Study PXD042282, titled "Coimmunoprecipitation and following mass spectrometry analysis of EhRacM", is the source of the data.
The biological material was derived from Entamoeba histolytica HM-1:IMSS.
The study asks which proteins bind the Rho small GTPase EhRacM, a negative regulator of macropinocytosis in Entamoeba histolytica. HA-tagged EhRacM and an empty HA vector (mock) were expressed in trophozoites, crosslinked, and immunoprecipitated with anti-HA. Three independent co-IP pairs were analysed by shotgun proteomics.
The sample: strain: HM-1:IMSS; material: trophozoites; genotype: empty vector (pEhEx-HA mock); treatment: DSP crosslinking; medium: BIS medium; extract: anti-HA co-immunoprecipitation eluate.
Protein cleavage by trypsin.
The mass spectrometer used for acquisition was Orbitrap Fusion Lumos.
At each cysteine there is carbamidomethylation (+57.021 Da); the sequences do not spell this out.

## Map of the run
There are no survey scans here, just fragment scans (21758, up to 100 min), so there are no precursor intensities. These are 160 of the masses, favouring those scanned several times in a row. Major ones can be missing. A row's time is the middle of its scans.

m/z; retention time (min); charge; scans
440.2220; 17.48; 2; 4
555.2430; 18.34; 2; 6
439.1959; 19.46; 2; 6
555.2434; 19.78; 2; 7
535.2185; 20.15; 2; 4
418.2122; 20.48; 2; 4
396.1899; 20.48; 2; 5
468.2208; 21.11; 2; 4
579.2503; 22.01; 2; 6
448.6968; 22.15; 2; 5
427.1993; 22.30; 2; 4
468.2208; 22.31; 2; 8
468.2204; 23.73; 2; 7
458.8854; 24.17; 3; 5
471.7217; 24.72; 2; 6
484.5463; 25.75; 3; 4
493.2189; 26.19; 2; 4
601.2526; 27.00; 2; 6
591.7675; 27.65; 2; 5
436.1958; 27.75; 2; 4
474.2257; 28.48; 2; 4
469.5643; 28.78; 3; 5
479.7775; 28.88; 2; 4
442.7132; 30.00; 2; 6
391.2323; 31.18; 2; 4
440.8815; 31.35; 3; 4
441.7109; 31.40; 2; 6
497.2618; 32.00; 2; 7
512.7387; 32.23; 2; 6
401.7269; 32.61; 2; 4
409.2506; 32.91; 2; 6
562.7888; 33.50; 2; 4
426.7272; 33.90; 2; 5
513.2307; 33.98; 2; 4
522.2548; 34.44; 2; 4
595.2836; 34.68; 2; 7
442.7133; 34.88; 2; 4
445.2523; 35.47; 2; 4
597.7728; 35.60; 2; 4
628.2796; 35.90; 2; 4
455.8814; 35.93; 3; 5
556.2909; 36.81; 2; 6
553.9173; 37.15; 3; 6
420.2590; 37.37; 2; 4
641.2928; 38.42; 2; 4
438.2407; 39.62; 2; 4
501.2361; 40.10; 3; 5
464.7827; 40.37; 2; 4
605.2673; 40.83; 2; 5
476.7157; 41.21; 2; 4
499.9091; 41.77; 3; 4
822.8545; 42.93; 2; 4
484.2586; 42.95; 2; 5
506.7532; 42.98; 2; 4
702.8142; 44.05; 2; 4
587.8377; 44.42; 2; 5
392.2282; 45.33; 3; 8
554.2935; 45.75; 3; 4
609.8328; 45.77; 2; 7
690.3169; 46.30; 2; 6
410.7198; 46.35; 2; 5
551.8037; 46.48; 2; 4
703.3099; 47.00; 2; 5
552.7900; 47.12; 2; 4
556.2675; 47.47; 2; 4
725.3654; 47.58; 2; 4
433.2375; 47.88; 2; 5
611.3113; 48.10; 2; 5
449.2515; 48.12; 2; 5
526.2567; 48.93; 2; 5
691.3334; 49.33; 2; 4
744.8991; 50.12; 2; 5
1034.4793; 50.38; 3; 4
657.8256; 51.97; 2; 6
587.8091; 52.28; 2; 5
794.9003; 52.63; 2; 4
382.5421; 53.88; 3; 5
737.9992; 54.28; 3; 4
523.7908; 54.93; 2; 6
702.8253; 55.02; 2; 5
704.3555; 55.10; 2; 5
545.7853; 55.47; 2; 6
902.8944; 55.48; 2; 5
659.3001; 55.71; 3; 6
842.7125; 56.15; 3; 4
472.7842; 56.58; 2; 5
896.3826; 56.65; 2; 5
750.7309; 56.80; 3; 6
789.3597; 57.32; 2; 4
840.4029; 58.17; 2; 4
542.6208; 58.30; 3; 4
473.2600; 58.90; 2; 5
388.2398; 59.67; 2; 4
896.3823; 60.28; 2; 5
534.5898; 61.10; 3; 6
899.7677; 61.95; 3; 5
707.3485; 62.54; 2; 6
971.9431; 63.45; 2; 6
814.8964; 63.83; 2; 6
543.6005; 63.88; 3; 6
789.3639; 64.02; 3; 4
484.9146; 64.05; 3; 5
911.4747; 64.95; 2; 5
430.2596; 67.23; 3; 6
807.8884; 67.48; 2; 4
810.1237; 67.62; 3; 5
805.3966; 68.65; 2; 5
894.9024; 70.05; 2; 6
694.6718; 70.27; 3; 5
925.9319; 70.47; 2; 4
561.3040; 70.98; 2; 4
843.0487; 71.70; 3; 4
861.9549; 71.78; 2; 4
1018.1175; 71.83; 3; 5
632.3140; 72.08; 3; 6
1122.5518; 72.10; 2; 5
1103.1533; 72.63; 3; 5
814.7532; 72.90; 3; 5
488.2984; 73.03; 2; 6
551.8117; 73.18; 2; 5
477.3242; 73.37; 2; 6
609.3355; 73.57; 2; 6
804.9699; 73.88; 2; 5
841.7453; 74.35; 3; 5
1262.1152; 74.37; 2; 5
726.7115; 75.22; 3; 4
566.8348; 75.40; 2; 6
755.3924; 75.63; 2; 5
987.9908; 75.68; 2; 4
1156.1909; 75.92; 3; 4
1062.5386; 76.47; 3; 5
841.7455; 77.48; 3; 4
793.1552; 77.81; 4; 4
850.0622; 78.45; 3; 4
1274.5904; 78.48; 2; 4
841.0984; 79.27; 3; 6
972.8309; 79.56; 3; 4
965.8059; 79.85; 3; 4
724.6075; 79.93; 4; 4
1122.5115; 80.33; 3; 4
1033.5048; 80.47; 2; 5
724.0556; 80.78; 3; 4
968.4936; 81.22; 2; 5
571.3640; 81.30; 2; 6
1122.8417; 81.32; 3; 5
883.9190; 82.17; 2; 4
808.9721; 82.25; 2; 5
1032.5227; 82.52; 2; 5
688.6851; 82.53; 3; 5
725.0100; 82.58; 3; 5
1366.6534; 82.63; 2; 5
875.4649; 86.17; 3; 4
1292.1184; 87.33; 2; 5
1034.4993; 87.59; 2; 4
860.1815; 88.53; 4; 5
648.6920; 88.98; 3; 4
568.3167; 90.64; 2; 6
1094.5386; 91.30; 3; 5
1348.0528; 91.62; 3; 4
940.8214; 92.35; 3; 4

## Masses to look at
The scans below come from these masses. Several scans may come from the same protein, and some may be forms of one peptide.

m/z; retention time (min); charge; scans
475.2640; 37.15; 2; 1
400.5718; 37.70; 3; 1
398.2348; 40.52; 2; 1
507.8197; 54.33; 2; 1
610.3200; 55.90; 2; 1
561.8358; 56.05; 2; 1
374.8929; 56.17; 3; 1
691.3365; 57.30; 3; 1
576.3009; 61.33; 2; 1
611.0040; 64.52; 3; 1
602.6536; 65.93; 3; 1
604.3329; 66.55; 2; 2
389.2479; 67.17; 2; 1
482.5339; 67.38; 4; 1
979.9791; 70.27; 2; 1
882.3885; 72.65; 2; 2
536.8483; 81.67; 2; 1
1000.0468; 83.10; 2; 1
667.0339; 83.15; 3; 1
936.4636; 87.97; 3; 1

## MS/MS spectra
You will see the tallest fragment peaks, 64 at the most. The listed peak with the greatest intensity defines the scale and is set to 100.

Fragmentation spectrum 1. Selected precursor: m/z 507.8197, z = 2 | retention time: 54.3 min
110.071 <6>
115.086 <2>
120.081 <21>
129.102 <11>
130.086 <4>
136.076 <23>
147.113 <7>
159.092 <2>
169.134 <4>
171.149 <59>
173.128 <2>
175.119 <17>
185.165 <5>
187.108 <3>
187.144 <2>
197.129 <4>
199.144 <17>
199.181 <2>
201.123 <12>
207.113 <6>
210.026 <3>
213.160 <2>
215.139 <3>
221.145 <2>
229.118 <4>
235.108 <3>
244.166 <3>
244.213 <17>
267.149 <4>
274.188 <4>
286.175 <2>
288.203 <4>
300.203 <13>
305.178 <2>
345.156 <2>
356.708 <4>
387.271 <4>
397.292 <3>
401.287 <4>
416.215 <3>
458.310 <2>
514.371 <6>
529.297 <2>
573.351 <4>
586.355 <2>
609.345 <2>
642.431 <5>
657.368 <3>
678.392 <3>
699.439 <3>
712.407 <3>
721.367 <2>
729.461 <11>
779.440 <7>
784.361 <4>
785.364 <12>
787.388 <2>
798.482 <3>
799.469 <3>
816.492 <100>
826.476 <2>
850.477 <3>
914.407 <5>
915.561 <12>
Best match: VVSSQLLLR
Reliability: high
Protein: Ras GTPase-activating protein, putative (EHI_182780, C4LV59)
Peak annotations: 171.149 a2, 175.119 y1, 187.108 internal VS, 199.144 b2, 286.175 b3, 288.203 y2, 401.287 y3, 416.215 internal SSQL, 514.371 y4, 642.431 y5, 729.461 y6, 798.482 y7-18, 799.469 y7-17, 816.492 y7, 915.561 y8

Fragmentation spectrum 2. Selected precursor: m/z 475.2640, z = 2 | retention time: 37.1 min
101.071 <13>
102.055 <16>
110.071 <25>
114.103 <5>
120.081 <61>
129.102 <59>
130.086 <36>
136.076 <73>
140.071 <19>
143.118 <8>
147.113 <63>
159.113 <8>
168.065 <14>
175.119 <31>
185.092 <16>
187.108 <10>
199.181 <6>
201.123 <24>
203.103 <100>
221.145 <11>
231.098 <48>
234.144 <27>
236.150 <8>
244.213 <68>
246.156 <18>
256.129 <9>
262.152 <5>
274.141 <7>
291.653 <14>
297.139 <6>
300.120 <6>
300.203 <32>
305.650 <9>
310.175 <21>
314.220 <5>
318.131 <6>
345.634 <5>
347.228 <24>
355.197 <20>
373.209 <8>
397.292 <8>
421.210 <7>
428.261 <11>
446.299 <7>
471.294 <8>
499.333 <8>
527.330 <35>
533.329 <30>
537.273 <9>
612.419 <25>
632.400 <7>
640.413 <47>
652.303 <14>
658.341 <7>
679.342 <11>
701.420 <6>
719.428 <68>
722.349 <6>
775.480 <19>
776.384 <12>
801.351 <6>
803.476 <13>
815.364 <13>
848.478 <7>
Best match: TESVSVLSK
Reliability: high
Protein: Ras GTPase-activating protein, putative (EHI_182780, C4LV59)
Peak annotations: 102.055 imm E, 129.102 y1-18, 130.086 y1-17, 147.113 y1, 203.103 a2, 231.098 b2, 234.144 y2, 256.129 internal SVS-18, 274.141 internal SVS, 300.120 b3-18, 318.131 b3, 347.228 y3, 373.209 internal SVSV, 446.299 y4, 533.329 y5, 632.400 y6, 701.420 y7-18, 719.428 y7, 848.478 y8

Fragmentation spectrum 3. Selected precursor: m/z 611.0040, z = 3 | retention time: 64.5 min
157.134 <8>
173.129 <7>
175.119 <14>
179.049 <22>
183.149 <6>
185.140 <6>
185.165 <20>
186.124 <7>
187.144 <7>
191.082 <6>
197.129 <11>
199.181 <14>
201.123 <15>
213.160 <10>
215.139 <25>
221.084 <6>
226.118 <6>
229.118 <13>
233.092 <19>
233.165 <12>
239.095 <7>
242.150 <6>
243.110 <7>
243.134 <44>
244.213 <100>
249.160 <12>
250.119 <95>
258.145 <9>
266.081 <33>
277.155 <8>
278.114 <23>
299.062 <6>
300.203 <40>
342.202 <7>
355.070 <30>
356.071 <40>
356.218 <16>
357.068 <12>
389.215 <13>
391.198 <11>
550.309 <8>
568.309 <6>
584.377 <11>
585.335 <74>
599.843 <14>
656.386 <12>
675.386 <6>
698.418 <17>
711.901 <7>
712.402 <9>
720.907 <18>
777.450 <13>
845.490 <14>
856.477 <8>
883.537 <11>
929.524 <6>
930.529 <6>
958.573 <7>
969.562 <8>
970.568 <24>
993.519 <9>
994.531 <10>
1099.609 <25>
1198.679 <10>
Best match: NYLELVESGKIPVNQK
Reliability: high
Protein: Proteasome regulatory subunit, putative (EHI_030170, C4M451)
Peak annotations: 250.119 a2, 258.145 y2-17, 278.114 b2, 342.202 internal ELV, 356.218 internal LEL, 389.215 y3, 391.198 b3, 550.309 y10^2, 568.309 y5-17, 585.335 y5, 599.843 y11^2, 656.386 y12^2, 698.418 y6, 711.901 y13-18^2, 712.402 y13-18^2 iso1, 720.907 y13^2, 777.450 y14^2, 883.537 y8, 970.568 y9, 1099.609 y10, 1198.679 y11

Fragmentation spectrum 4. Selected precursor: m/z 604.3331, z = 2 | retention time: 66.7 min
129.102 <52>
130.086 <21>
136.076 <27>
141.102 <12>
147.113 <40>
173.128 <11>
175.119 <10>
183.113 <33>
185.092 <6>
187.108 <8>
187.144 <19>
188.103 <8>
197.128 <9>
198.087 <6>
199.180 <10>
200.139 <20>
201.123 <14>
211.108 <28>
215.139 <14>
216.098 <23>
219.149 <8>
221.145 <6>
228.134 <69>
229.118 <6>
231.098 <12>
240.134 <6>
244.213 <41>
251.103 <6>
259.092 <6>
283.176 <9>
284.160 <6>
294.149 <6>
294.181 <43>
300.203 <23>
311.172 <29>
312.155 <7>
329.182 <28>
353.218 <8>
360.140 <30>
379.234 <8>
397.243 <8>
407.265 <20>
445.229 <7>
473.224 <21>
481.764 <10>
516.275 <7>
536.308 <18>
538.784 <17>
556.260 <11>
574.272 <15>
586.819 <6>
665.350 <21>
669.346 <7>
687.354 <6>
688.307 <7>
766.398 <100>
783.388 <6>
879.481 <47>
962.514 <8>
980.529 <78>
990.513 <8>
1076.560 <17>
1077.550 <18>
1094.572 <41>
Best match: INTLTEEIFK
Reliability: high
Protein: Ras GTPase-activating protein, putative (EHI_182780, C4LV59)
Peak annotations: 129.102 y1-18, 130.086 y1-17, 147.113 y1, 187.144 internal TL-28, 188.103 internal NT-28, 197.128 internal TL-18, 198.087 internal NT-18, 200.139 a2, 211.108 b2-17, 215.139 internal TL, 216.098 internal NT, 228.134 b2, 231.098 internal TE, 259.092 internal EE, 294.181 y2, 311.172 b3-18, 312.155 b3-17, 329.182 b3, 360.140 internal TEE, 407.265 y3, 445.229 internal TLTE, 473.224 internal LTEE, 481.764 y8-18^2, 536.308 y4, 538.784 y9-18^2, 665.350 y5, 766.398 y6, 783.388 b7-18, 879.481 y7, 962.514 y8-18, 980.529 y8, 1076.560 y9-18, 1077.550 y9-17, 1094.572 y9

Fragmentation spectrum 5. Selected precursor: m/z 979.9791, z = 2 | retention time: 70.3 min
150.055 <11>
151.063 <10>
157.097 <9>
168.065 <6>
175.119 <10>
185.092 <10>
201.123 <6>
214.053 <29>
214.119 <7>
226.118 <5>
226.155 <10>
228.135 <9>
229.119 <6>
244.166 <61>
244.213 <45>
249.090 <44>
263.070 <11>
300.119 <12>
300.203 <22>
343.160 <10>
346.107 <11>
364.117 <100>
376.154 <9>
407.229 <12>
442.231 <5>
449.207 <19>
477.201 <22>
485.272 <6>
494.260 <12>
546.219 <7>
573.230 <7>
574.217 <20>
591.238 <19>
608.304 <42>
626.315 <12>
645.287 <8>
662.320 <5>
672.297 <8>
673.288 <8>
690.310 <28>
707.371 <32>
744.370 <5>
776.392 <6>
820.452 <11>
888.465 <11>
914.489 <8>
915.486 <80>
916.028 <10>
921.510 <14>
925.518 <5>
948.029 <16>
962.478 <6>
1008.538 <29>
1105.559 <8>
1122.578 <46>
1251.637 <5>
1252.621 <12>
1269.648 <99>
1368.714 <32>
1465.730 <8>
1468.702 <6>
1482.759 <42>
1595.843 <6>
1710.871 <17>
Best match: TM(+15.99)DLNVFNSTIVNSYPK
Reliability: high
Protein: Ras GTPase-activating protein, putative (EHI_182780, C4LV59)
Peak annotations: 185.092 b2-64, 201.123 internal DL-28, 214.119 internal NV, 226.155 y2-18, 228.135 internal LN, 229.119 internal DL, 244.166 y2, 249.090 b2, 263.070 internal M(+15.99)D, 300.119 b3-64, 343.160 internal DLN, 346.107 b3-18, 364.117 b3, 376.154 internal M(+15.99)DL, 407.229 y3, 442.231 internal DLNV, 449.207 a4, 477.201 b4, 494.260 y4, 573.230 b5-18, 574.217 b5-17, 608.304 y5, 626.315 b6-64, 662.320 a6, 672.297 b6-18, 673.288 b6-17, 690.310 b6, 707.371 y6, 820.452 y7, 921.510 y8, 1008.538 y9, 1105.559 y10-17, 1122.578 y10, 1251.637 y11-18, 1252.621 y11-17, 1269.648 y11, 1368.714 y12, 1465.730 y13-17, 1482.759 y13, 1595.843 y14, 1710.871 y15

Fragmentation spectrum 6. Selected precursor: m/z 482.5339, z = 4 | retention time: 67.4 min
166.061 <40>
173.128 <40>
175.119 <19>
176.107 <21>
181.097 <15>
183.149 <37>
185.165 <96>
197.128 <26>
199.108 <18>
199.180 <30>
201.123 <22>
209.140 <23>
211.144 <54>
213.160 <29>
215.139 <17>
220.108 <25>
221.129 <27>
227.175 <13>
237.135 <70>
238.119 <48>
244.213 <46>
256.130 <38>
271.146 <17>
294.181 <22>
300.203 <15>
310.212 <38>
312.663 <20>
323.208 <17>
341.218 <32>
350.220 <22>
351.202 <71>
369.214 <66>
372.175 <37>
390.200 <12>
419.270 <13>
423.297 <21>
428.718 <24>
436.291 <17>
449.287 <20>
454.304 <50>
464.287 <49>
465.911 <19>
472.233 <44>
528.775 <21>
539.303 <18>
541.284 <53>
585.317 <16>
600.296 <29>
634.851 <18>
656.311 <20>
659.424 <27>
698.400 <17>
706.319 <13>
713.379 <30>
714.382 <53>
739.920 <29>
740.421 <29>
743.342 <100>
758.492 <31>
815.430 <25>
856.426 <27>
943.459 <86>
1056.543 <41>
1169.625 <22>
Best match: VIVHPLVLLSISDHQTR
Reliability: high
Protein: Proteasome regulatory subunit, putative (EHI_030170, C4M451)
Peak annotations: 175.119 y1, 181.097 y4^3, 185.165 a2, 213.160 b2, 271.146 y4^2, 310.212 internal PLV, 350.220 internal IVH, 372.175 y6^2, 423.297 internal PLVL, 428.718 y7^2, 436.291 b8^2, 449.287 b4, 472.233 y8^2, 528.775 y9^2, 539.303 y14^3, 541.284 y4, 585.317 y10^2, 634.851 y11^2, 656.311 y5, 659.424 b6, 739.920 y13^2, 740.421 y13^2 iso1, 743.342 y6, 758.492 b7, 856.426 y7, 943.459 y8, 1056.543 y9, 1169.625 y10

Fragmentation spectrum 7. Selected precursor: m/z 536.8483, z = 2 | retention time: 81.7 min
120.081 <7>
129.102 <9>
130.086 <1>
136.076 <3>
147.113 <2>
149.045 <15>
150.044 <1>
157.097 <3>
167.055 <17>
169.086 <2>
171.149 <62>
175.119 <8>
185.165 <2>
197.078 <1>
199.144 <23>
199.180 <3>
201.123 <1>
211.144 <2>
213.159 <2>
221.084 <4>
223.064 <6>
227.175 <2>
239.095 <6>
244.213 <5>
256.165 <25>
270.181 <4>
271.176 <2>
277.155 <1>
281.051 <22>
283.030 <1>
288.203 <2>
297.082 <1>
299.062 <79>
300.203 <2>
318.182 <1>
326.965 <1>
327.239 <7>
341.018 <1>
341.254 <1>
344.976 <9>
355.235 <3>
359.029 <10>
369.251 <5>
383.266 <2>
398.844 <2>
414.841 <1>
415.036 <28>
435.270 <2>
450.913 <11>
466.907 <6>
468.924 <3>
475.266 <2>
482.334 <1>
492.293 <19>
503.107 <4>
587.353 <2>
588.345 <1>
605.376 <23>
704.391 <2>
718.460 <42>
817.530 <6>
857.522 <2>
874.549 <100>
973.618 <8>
Best match: VVGVLLGFIR
Reliability: high
Protein: Proteasome regulatory subunit, putative (EHI_030170, C4M451)
Peak annotations: 120.081 imm F, 129.102 internal VG-28, 157.097 internal VG, 171.149 a2, 175.119 y1, 185.165 internal VL-28, 199.144 b2, 199.180 internal LL-28, 213.159 internal VL, 227.175 internal LL, 256.165 b3, 270.181 internal GVL, 271.176 y2-17, 288.203 y2, 318.182 internal LGF, 327.239 a4, 355.235 b4, 369.251 internal VGVL, 383.266 internal GVLL, 435.270 y3, 475.266 y4-17, 492.293 y4, 588.345 y5-17, 605.376 y5, 718.460 y6, 817.530 y7, 857.522 y8-17, 874.549 y8, 973.618 y9

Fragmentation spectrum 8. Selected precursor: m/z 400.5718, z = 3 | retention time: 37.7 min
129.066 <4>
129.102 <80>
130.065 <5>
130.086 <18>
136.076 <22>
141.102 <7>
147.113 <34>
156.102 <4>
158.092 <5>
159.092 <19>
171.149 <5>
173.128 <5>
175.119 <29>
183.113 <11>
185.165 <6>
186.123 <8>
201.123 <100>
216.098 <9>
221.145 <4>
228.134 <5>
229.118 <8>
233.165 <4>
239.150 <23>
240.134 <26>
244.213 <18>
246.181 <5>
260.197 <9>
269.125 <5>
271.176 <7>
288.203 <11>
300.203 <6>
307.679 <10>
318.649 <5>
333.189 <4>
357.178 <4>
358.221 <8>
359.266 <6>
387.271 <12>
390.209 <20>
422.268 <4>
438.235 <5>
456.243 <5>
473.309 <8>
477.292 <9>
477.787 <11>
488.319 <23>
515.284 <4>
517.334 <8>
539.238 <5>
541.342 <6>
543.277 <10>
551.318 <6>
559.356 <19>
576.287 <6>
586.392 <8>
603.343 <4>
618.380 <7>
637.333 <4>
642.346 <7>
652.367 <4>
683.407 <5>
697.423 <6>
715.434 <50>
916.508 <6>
Best match: DLQKPTGTVLK
Reliability: high
Protein: Proteasome regulatory subunit, putative (EHI_030170, C4M451)
Peak annotations: 129.102 y1-18, 130.086 y1-17, 147.113 y1, 201.123 a2, 229.118 b2, 260.197 y2, 357.178 b3, 358.221 y7^2, 359.266 y3, 422.268 y8^2, 456.243 internal PTGTV, 477.292 y9-18^2, 477.787 y9-17^2, 517.334 y5, 618.380 y6, 697.423 y7-18, 715.434 y7

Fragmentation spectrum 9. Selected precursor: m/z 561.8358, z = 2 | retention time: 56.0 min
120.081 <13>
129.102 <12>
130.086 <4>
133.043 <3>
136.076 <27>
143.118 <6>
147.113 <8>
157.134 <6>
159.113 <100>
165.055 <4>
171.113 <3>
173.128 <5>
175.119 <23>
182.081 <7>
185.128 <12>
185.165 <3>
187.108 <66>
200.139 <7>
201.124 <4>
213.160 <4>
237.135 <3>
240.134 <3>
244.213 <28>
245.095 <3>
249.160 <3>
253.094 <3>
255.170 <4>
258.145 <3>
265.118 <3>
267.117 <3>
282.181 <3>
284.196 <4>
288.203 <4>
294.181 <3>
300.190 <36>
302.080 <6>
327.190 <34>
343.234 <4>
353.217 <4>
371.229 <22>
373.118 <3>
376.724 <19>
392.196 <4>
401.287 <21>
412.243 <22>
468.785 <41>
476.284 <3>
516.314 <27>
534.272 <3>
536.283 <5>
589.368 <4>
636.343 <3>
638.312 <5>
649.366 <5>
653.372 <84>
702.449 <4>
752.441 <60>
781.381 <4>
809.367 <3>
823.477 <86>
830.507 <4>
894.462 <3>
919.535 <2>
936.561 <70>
Best match: SVLAVHDLIR
Reliability: high
Protein: Proteasome regulatory subunit, putative (EHI_030170, C4M451)
Peak annotations: 143.118 internal AV-28, 157.134 internal LA-28, 159.113 a2, 171.113 internal AV, 175.119 y1, 185.128 internal LA, 185.165 internal VL-28, 187.108 b2, 213.160 internal VL, 237.135 internal VH, 253.094 internal HD, 282.181 b3-18, 284.196 internal VLA, 288.203 y2, 300.190 b3, 327.190 y5^2, 343.234 a4, 353.217 b4-18, 371.229 b4, 376.724 y6^2, 401.287 y3, 412.243 y7^2, 468.785 y8^2, 516.314 y4, 636.343 y5-17, 653.372 y5, 752.441 y6, 823.477 y7, 919.535 y8-17, 936.561 y8
Probably co-isolated: YEQLITSIR [z=2] - 476.284 y4, 589.368 y5, 702.449 y6, 830.507 y7

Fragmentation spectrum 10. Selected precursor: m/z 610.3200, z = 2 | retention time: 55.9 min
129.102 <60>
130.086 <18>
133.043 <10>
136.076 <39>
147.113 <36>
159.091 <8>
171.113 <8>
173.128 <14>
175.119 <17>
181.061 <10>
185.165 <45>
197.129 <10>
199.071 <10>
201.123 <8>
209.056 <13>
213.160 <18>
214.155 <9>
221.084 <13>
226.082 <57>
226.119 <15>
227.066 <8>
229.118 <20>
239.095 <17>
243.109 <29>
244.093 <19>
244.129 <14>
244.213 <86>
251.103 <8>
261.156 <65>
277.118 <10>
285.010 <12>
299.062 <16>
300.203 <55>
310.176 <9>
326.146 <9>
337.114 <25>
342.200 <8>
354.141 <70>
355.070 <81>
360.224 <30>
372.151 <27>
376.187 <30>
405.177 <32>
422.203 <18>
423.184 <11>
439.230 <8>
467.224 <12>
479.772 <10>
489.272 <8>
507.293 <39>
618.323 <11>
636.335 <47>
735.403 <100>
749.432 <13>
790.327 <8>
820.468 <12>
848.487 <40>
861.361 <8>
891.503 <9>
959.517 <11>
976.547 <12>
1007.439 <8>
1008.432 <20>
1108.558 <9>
Best match: ENQIVEFVNK
Reliability: high
Protein: Ras GTPase-activating protein, putative (EHI_182780, C4LV59)
Peak annotations: 129.102 y1-18, 130.086 y1-17, 147.113 y1, 185.165 internal IV-28, 201.123 internal VE-28, 213.160 internal IV, 226.082 b2-18, 227.066 b2-17, 229.118 internal VE, 243.109 internal NQ, 244.093 b2, 244.129 y2-17, 261.156 y2, 277.118 internal EF, 342.200 internal IVE, 354.141 b3-18, 360.224 y3, 372.151 b3, 376.187 internal VEF, 467.224 b4-18, 479.772 y8-18^2, 489.272 internal IVEF, 507.293 y4, 618.323 y5-18, 636.335 y5, 735.403 y6, 848.487 y7, 959.517 y8-17, 976.547 y8

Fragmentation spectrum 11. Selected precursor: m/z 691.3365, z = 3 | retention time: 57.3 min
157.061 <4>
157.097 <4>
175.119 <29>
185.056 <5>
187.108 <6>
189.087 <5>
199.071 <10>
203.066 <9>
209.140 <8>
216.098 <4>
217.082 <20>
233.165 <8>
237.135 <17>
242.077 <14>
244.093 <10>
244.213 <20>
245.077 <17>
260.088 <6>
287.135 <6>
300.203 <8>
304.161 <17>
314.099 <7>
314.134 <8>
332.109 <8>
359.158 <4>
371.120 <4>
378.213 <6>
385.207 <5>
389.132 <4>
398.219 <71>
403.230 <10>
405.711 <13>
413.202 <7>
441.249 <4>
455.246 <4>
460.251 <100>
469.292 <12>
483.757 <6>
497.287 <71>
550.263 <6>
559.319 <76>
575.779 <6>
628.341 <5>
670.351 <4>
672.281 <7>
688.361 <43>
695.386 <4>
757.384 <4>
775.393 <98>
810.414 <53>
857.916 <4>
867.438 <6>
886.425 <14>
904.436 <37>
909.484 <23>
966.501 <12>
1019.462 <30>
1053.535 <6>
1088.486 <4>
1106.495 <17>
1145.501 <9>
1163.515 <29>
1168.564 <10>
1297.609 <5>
Best match: FIHVPTDVGSDESEVGVER
Reliability: high
Protein: Proteasome regulatory subunit, putative (EHI_030170, C4M451)
Peak annotations: 157.097 internal VG, 175.119 y1, 185.056 internal SD-18, 189.087 internal TD-28, 199.071 internal TD-18, 203.066 internal SD, 209.140 internal HV-28, 217.082 internal TD, 233.165 a2, 237.135 internal HV, 242.077 internal GSD-18, 245.077 internal DE, 260.088 internal GSD, 287.135 y2-17, 304.161 y2, 314.099 internal SDE-18, 314.134 internal PTD, 332.109 internal SDE, 359.158 internal DVGS, 385.207 internal EVGV, 389.132 internal GSDE, 398.219 b3, 403.230 y3, 405.711 b7^2, 413.202 internal VPTD, 455.246 b8^2, 460.251 y4, 469.292 a4, 483.757 b9^2, 497.287 b4, 559.319 y5, 575.779 b11-18^2, 670.351 y6-18, 688.361 y6, 695.386 b6, 757.384 y7-18, 775.393 y7, 810.414 b7, 886.425 y8-18, 904.436 y8, 909.484 b8, 966.501 b9, 1019.462 y9, 1053.535 b10, 1088.486 y10-18, 1106.495 y10, 1145.501 y11-18, 1163.515 y11, 1168.564 b11, 1297.609 b12

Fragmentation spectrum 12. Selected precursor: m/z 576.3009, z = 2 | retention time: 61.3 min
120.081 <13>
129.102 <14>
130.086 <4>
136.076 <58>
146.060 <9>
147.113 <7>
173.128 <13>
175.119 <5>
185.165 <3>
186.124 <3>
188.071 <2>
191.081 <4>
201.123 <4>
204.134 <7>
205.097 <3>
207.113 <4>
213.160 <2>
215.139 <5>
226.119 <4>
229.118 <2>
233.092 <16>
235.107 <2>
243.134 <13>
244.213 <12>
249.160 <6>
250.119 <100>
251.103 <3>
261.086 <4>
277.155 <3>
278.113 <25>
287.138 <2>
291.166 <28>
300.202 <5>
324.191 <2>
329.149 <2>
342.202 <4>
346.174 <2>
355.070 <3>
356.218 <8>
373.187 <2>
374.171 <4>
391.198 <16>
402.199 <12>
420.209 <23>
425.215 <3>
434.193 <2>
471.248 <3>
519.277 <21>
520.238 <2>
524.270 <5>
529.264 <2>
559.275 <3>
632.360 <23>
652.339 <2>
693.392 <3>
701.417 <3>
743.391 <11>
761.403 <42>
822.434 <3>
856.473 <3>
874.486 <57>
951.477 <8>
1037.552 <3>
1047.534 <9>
Against scan 3, this peptide measures about 679.40 Da lighter. Recurring here: that scan's b2 and b3. Moved by the same mass: that scan's y8 to 204.134 (y2 here), y9 to 291.166 (y3 here), y10 to 420.209 (y4 here), y11 to 519.277 (y5 here).
Best match: NYLELVESGK
Reliability: high
Protein: Proteasome regulatory subunit, putative (EHI_030170, C4M451)
Peak annotations: 129.102 y1-18, 130.086 y1-17, 136.076 imm Y, 147.113 y1, 185.165 internal LV-28, 186.124 y2-18, 201.123 internal VE-28, 204.134 y2, 213.160 internal LV, 215.139 internal LE-28, 229.118 internal VE, 243.134 internal LE, 249.160 internal YL-28, 250.119 a2, 261.086 b2-17, 277.155 internal YL, 278.113 b2, 291.166 y3, 324.191 internal ELV-18, 342.202 internal ELV, 356.218 internal LEL, 373.187 b3-18, 374.171 b3-17, 391.198 b3, 402.199 y4-18, 420.209 y4, 471.248 internal ELVE, 519.277 y5, 520.238 b4, 632.360 y6, 743.391 y7-18, 761.403 y7, 856.473 y8-18, 874.486 y8, 1037.552 y9

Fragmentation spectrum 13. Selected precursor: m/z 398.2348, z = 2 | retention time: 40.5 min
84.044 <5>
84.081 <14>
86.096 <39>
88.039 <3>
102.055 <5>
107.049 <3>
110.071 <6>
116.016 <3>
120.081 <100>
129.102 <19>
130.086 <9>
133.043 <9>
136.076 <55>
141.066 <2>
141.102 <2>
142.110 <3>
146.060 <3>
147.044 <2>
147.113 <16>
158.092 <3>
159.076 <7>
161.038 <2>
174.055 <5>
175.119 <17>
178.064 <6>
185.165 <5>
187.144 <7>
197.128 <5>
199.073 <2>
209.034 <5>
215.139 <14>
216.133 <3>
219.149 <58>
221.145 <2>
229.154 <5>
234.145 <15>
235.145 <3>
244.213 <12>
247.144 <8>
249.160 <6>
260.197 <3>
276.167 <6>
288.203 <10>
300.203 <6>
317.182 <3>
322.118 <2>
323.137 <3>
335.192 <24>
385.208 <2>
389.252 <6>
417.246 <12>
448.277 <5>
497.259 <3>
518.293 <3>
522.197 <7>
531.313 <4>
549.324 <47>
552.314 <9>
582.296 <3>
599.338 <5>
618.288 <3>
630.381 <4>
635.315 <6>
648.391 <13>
Best match: FVTLTSK
Reliability: high
Protein: Ras GTPase-activating protein, putative (EHI_182780, C4LV59)
Peak annotations: 84.081 imm K-17, 86.096 imm L/I, 120.081 imm F, 129.102 y1-18, 130.086 y1-17, 147.113 y1, 187.144 internal TL-28, 197.128 internal TL-18, 215.139 internal TL, 216.133 y2-18, 219.149 a2, 234.145 y2, 247.144 b2, 317.182 y3-18, 335.192 y3, 448.277 y4, 531.313 y5-18, 549.324 y5, 630.381 y6-18, 648.391 y6

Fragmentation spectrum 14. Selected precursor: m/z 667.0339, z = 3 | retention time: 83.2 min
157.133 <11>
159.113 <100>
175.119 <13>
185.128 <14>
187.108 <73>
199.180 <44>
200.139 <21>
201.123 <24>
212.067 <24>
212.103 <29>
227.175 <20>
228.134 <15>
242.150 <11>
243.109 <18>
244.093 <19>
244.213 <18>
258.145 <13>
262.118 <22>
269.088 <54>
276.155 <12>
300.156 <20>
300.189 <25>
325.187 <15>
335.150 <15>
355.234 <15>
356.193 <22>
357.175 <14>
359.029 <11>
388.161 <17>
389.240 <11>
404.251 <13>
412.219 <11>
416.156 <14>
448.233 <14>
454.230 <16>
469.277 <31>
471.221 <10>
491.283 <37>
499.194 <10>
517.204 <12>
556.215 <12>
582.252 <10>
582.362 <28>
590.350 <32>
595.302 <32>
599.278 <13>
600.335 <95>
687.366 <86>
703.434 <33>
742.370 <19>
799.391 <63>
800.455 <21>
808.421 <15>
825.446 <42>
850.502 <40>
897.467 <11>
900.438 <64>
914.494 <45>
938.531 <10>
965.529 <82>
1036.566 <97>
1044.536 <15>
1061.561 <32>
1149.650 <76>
Best match: IIQNIQDIFNLSPNIEK
Reliability: high
Protein: Proteasome regulatory subunit, putative (EHI_030170, C4M451)
Peak annotations: 199.180 a2, 227.175 b2, 258.145 y2-18, 276.155 y2, 325.187 internal PNI, 355.234 b3, 356.193 internal IQN, 357.175 internal IQD, 389.240 y3, 412.219 internal NLSP, 454.230 internal PNIE, 469.277 b4, 471.221 internal NIQD, 582.362 b5, 600.335 y5, 687.366 y6, 800.455 y7, 808.421 b7-17, 825.446 b7, 897.467 y8-17, 914.494 y8, 938.531 b8, 1044.536 y9-17, 1061.561 y9

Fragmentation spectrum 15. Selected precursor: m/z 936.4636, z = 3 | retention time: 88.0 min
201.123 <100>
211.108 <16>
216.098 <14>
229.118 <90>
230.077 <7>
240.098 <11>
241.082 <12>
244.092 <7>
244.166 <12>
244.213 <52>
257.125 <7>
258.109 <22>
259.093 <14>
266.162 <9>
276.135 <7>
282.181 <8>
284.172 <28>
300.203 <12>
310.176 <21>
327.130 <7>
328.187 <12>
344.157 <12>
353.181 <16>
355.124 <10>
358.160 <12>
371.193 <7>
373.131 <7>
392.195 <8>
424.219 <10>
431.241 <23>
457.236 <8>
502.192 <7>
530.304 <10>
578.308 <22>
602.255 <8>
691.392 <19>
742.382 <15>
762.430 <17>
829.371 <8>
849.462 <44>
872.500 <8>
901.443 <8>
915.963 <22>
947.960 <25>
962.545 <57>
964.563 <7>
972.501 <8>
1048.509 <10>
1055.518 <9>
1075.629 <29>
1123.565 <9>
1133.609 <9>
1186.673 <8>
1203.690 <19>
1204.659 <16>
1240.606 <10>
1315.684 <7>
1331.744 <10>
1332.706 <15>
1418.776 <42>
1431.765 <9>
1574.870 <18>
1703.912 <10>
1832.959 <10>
Best match: EVVEENFQEEGVSQQILSALFFHK
Reliability: fairly high
Protein: Ras GTPase-activating protein, putative (EHI_182780, C4LV59)
Peak annotations: 201.123 a2, 211.108 b2-18, 216.098 internal SQ, 229.118 b2, 241.082 internal EE-18, 244.092 internal EN, 257.125 internal QQ, 259.093 internal EE, 266.162 y2-18, 276.135 internal FQ, 284.172 y2, 310.176 b3-18, 328.187 b3, 344.157 internal SQQ, 358.160 internal VEE, 431.241 y3, 578.308 y4, 691.392 y5, 762.430 y6, 829.371 b7-18, 849.462 y7, 962.545 y8, 972.501 y17-17^2, 1075.629 y9, 1186.673 y10-17, 1203.690 y10, 1240.606 y21^2, 1331.744 y11, 1418.776 y12, 1574.870 y14, 1703.912 y15, 1832.959 y16
Probably co-isolated: EQLAVQAFADALCVIPK [z=2] - 244.166 y2, 258.109 b2, 371.193 b3, 1133.609 y10, 1332.706 y12, 1431.765 y13

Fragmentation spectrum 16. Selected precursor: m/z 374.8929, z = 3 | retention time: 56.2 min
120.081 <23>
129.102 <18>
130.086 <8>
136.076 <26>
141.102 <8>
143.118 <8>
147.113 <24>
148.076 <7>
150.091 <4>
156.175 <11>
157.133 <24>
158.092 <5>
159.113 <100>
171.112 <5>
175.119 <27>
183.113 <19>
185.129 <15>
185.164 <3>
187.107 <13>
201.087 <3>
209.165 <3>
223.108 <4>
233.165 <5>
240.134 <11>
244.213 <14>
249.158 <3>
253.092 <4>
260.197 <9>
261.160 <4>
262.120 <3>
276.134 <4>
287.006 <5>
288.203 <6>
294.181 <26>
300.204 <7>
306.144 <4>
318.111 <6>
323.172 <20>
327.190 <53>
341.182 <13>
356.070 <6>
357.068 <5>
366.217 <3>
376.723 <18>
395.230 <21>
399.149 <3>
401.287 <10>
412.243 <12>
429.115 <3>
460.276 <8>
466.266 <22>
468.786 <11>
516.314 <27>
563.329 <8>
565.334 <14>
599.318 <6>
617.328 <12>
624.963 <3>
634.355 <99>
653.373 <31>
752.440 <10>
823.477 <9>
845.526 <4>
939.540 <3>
Same neutral mass as scan 9, in a different charge state and at about the same time. Shared peaks include that scan's y4, y5, y5^2, y6, y6^2, y7, y7^2 and y8^2.
Best match: SVLAVHDLIR
Reliability: high
Protein: Proteasome regulatory subunit, putative (EHI_030170, C4M451)
Peak annotations: 158.092 y1-17, 159.113 a2, 175.119 y1, 187.107 b2, 288.203 y2, 327.190 y5^2, 376.723 y6^2, 401.287 y3, 412.243 y7^2, 460.276 y8-17^2, 468.786 y8^2, 516.314 y4, 653.373 y5, 752.440 y6, 823.477 y7

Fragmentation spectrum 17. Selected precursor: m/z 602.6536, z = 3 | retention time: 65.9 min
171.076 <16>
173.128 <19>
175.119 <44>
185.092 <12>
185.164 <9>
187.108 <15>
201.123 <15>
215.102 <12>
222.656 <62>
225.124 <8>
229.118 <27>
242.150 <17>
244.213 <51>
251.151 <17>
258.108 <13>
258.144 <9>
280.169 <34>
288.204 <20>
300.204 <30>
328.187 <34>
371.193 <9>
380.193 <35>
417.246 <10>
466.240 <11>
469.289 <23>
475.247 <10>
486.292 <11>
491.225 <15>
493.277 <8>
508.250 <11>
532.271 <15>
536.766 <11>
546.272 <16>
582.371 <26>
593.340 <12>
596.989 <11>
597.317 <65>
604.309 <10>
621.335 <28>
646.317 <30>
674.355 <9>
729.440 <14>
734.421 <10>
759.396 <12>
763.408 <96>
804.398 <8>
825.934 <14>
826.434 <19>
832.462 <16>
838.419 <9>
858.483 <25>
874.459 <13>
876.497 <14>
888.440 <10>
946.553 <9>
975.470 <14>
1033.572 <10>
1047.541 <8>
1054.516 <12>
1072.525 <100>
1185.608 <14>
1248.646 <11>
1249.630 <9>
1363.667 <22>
Best match: IQELHLPSELNDELR
Reliability: high
Protein: Ras GTPase-activating protein, putative (EHI_182780, C4LV59)
Peak annotations: 175.119 y1, 225.124 b2-17, 242.150 b2, 288.204 y2, 371.193 b3, 380.193 internal ELH, 417.246 y3, 493.277 internal ELHL, 508.250 internal QELH, 532.271 y4, 536.766 y9^2, 593.340 a5, 604.309 b5-17, 621.335 b5, 646.317 y5, 734.421 b6, 759.396 y6, 838.419 y14-17^2, 888.440 y7, 975.470 y8, 1047.541 b9, 1054.516 y9-18, 1072.525 y9, 1185.608 y10

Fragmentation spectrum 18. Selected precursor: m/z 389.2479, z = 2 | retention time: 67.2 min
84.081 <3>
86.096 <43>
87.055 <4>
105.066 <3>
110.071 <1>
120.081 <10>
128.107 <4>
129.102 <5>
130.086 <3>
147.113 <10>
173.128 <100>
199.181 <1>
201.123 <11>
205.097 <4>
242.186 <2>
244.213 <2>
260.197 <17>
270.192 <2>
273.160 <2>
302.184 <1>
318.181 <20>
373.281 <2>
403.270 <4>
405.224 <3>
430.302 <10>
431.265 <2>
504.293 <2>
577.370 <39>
Best match: SIFGIIK
Reliability: medium
Not ruled out: SIFGILK - very low
The sequence fits with Ile and with Leu.
Protein: Ras GTPase-activating protein, putative (EHI_182780, C4LV59)
Peak annotations, taking the likeliest candidate: 84.081 imm K-17, 86.096 imm L/I, 120.081 imm F, 129.102 y1-18, 130.086 y1-17, 147.113 y1, 173.128 a2, 201.123 b2, 205.097 internal FG, 242.186 y2-18, 260.197 y2, 318.181 internal IFG, 373.281 y3, 430.302 y4, 431.265 internal IFGI, 577.370 y5

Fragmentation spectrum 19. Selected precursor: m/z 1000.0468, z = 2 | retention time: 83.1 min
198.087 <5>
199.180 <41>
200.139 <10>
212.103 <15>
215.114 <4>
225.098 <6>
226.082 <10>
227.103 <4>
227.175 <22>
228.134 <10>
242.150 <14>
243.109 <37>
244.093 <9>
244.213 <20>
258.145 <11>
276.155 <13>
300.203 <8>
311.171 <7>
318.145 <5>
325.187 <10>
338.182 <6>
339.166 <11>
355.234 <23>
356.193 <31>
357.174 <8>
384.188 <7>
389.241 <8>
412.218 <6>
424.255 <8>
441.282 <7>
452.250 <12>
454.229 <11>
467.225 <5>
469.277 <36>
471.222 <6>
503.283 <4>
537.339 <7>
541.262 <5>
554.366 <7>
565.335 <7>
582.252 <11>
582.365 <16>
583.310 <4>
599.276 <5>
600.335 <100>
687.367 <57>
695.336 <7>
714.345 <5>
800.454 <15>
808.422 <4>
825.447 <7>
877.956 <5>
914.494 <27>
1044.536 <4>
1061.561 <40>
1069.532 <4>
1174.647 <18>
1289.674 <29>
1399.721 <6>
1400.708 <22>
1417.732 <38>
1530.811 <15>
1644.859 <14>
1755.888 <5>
Same neutral mass as scan 14, at another charge and at about the same time. The peaks in common include that scan's b7, y2, y3, y5, y6, y7, y8 and y9.
Best match: IIQNIQDIFNLSPNIEK
Reliability: high
Protein: Proteasome regulatory subunit, putative (EHI_030170, C4M451)
Peak annotations: 199.180 a2, 200.139 internal NI-28, 212.103 internal PN, 215.114 internal QN-28, 227.175 b2, 228.134 internal NI, 242.150 internal IQ, 243.109 internal QN, 244.093 internal QD, 258.145 y2-18, 276.155 y2, 325.187 internal PNI, 355.234 b3, 356.193 internal IQN, 389.241 y3, 412.218 internal NLSP, 441.282 a4, 452.250 b4-17, 454.229 internal PNIE, 469.277 b4, 471.222 internal NIQD, 503.283 y4, 554.366 a5, 565.335 b5-17, 582.365 b5, 583.310 y5-17, 600.335 y5, 687.367 y6, 800.454 y7, 808.422 b7-17, 825.447 b7, 877.956 y15-18^2, 914.494 y8, 1044.536 y9-17, 1061.561 y9, 1174.647 y10, 1289.674 y11, 1399.721 y12-18, 1400.708 y12-17, 1417.732 y12, 1530.811 y13, 1644.859 y14, 1755.888 y15-17

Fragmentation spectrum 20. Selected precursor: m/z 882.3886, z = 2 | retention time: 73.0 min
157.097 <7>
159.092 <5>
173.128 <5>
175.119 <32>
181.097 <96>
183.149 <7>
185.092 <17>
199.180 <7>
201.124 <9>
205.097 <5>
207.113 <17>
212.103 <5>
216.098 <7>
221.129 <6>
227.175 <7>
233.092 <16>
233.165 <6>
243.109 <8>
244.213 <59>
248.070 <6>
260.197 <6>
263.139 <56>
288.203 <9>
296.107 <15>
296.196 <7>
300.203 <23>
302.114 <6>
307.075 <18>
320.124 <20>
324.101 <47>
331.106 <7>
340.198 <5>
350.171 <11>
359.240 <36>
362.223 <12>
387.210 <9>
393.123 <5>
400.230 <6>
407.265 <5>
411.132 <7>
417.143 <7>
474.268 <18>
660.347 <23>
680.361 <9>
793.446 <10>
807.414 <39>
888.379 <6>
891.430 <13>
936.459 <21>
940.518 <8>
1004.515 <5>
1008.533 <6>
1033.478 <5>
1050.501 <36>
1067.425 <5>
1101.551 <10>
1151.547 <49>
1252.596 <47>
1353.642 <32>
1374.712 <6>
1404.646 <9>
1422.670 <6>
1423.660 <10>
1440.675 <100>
Best match: YCSTTTNEFWDALR
Reliability: high
Protein: Ras GTPase-activating protein, putative (EHI_182780, C4LV59)
Peak annotations: 159.092 imm W, 175.119 y1, 216.098 internal TN, 248.070 internal CS, 288.203 y2, 296.107 a2, 302.114 internal WD, 324.101 b2, 359.240 y3, 393.123 b3-18, 411.132 b3, 474.268 y4, 660.347 y5, 807.414 y6, 936.459 y7, 1033.478 y8-17, 1050.501 y8, 1151.547 y9, 1252.596 y10, 1353.642 y11, 1422.670 y12-18, 1423.660 y12-17, 1440.675 y12

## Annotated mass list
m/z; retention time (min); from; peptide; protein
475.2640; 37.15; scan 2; TESVSVLSK; Ras GTPase-activating protein, putative (C4LV59)
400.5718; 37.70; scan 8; DLQKPTGTVLK; Proteasome regulatory subunit, putative (C4M451)
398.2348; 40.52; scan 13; FVTLTSK; Ras GTPase-activating protein, putative (C4LV59)
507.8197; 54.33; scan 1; VVSSQLLLR; Ras GTPase-activating protein, putative (C4LV59)
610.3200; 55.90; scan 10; ENQIVEFVNK; Ras GTPase-activating protein, putative (C4LV59)
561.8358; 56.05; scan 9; SVLAVHDLIR; Proteasome regulatory subunit, putative (C4M451)
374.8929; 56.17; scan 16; SVLAVHDLIR; Proteasome regulatory subunit, putative (C4M451)
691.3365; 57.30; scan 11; FIHVPTDVGSDESEVGVER; Proteasome regulatory subunit, putative (C4M451)
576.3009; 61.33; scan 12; NYLELVESGK; Proteasome regulatory subunit, putative (C4M451)
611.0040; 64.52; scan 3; NYLELVESGKIPVNQK; Proteasome regulatory subunit, putative (C4M451)
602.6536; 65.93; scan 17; IQELHLPSELNDELR; Ras GTPase-activating protein, putative (C4LV59)
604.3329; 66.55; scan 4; INTLTEEIFK; Ras GTPase-activating protein, putative (C4LV59)
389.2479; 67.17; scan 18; SIFGIIK (I or L uncertain); Ras GTPase-activating protein, putative (C4LV59)
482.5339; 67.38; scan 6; VIVHPLVLLSISDHQTR; Proteasome regulatory subunit, putative (C4M451)
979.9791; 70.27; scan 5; TM(+15.99)DLNVFNSTIVNSYPK; Ras GTPase-activating protein, putative (C4LV59)
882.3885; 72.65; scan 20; YCSTTTNEFWDALR; Ras GTPase-activating protein, putative (C4LV59)
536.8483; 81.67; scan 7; VVGVLLGFIR; Proteasome regulatory subunit, putative (C4M451)
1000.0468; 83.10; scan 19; IIQNIQDIFNLSPNIEK; Proteasome regulatory subunit, putative (C4M451)
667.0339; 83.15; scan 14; IIQNIQDIFNLSPNIEK; Proteasome regulatory subunit, putative (C4M451)
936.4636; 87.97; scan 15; EVVEENFQEEGVSQQILSALFFHK; Ras GTPase-activating protein, putative (C4LV59)

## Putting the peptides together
- Scans 1, 2, 4, 5, 10, 13, 15, 17, 18 and 20: 10 peptides of Ras GTPase-activating protein, putative (EHI_182780, C4LV59). These scans cover residues 34-47, 157-187, 235-251, 273-281, 371-380, 435-449 and 452-477 of its 571 residues.
- Scans 3, 6, 7, 8, 9, 11, 12, 14, 16 and 19: 8 peptides of Proteasome regulatory subunit, putative (EHI_030170, C4M451). These scans cover residues 13-29, 37-46, 162-180, 184-194, 216-248 and 272-281 of its 314 residues.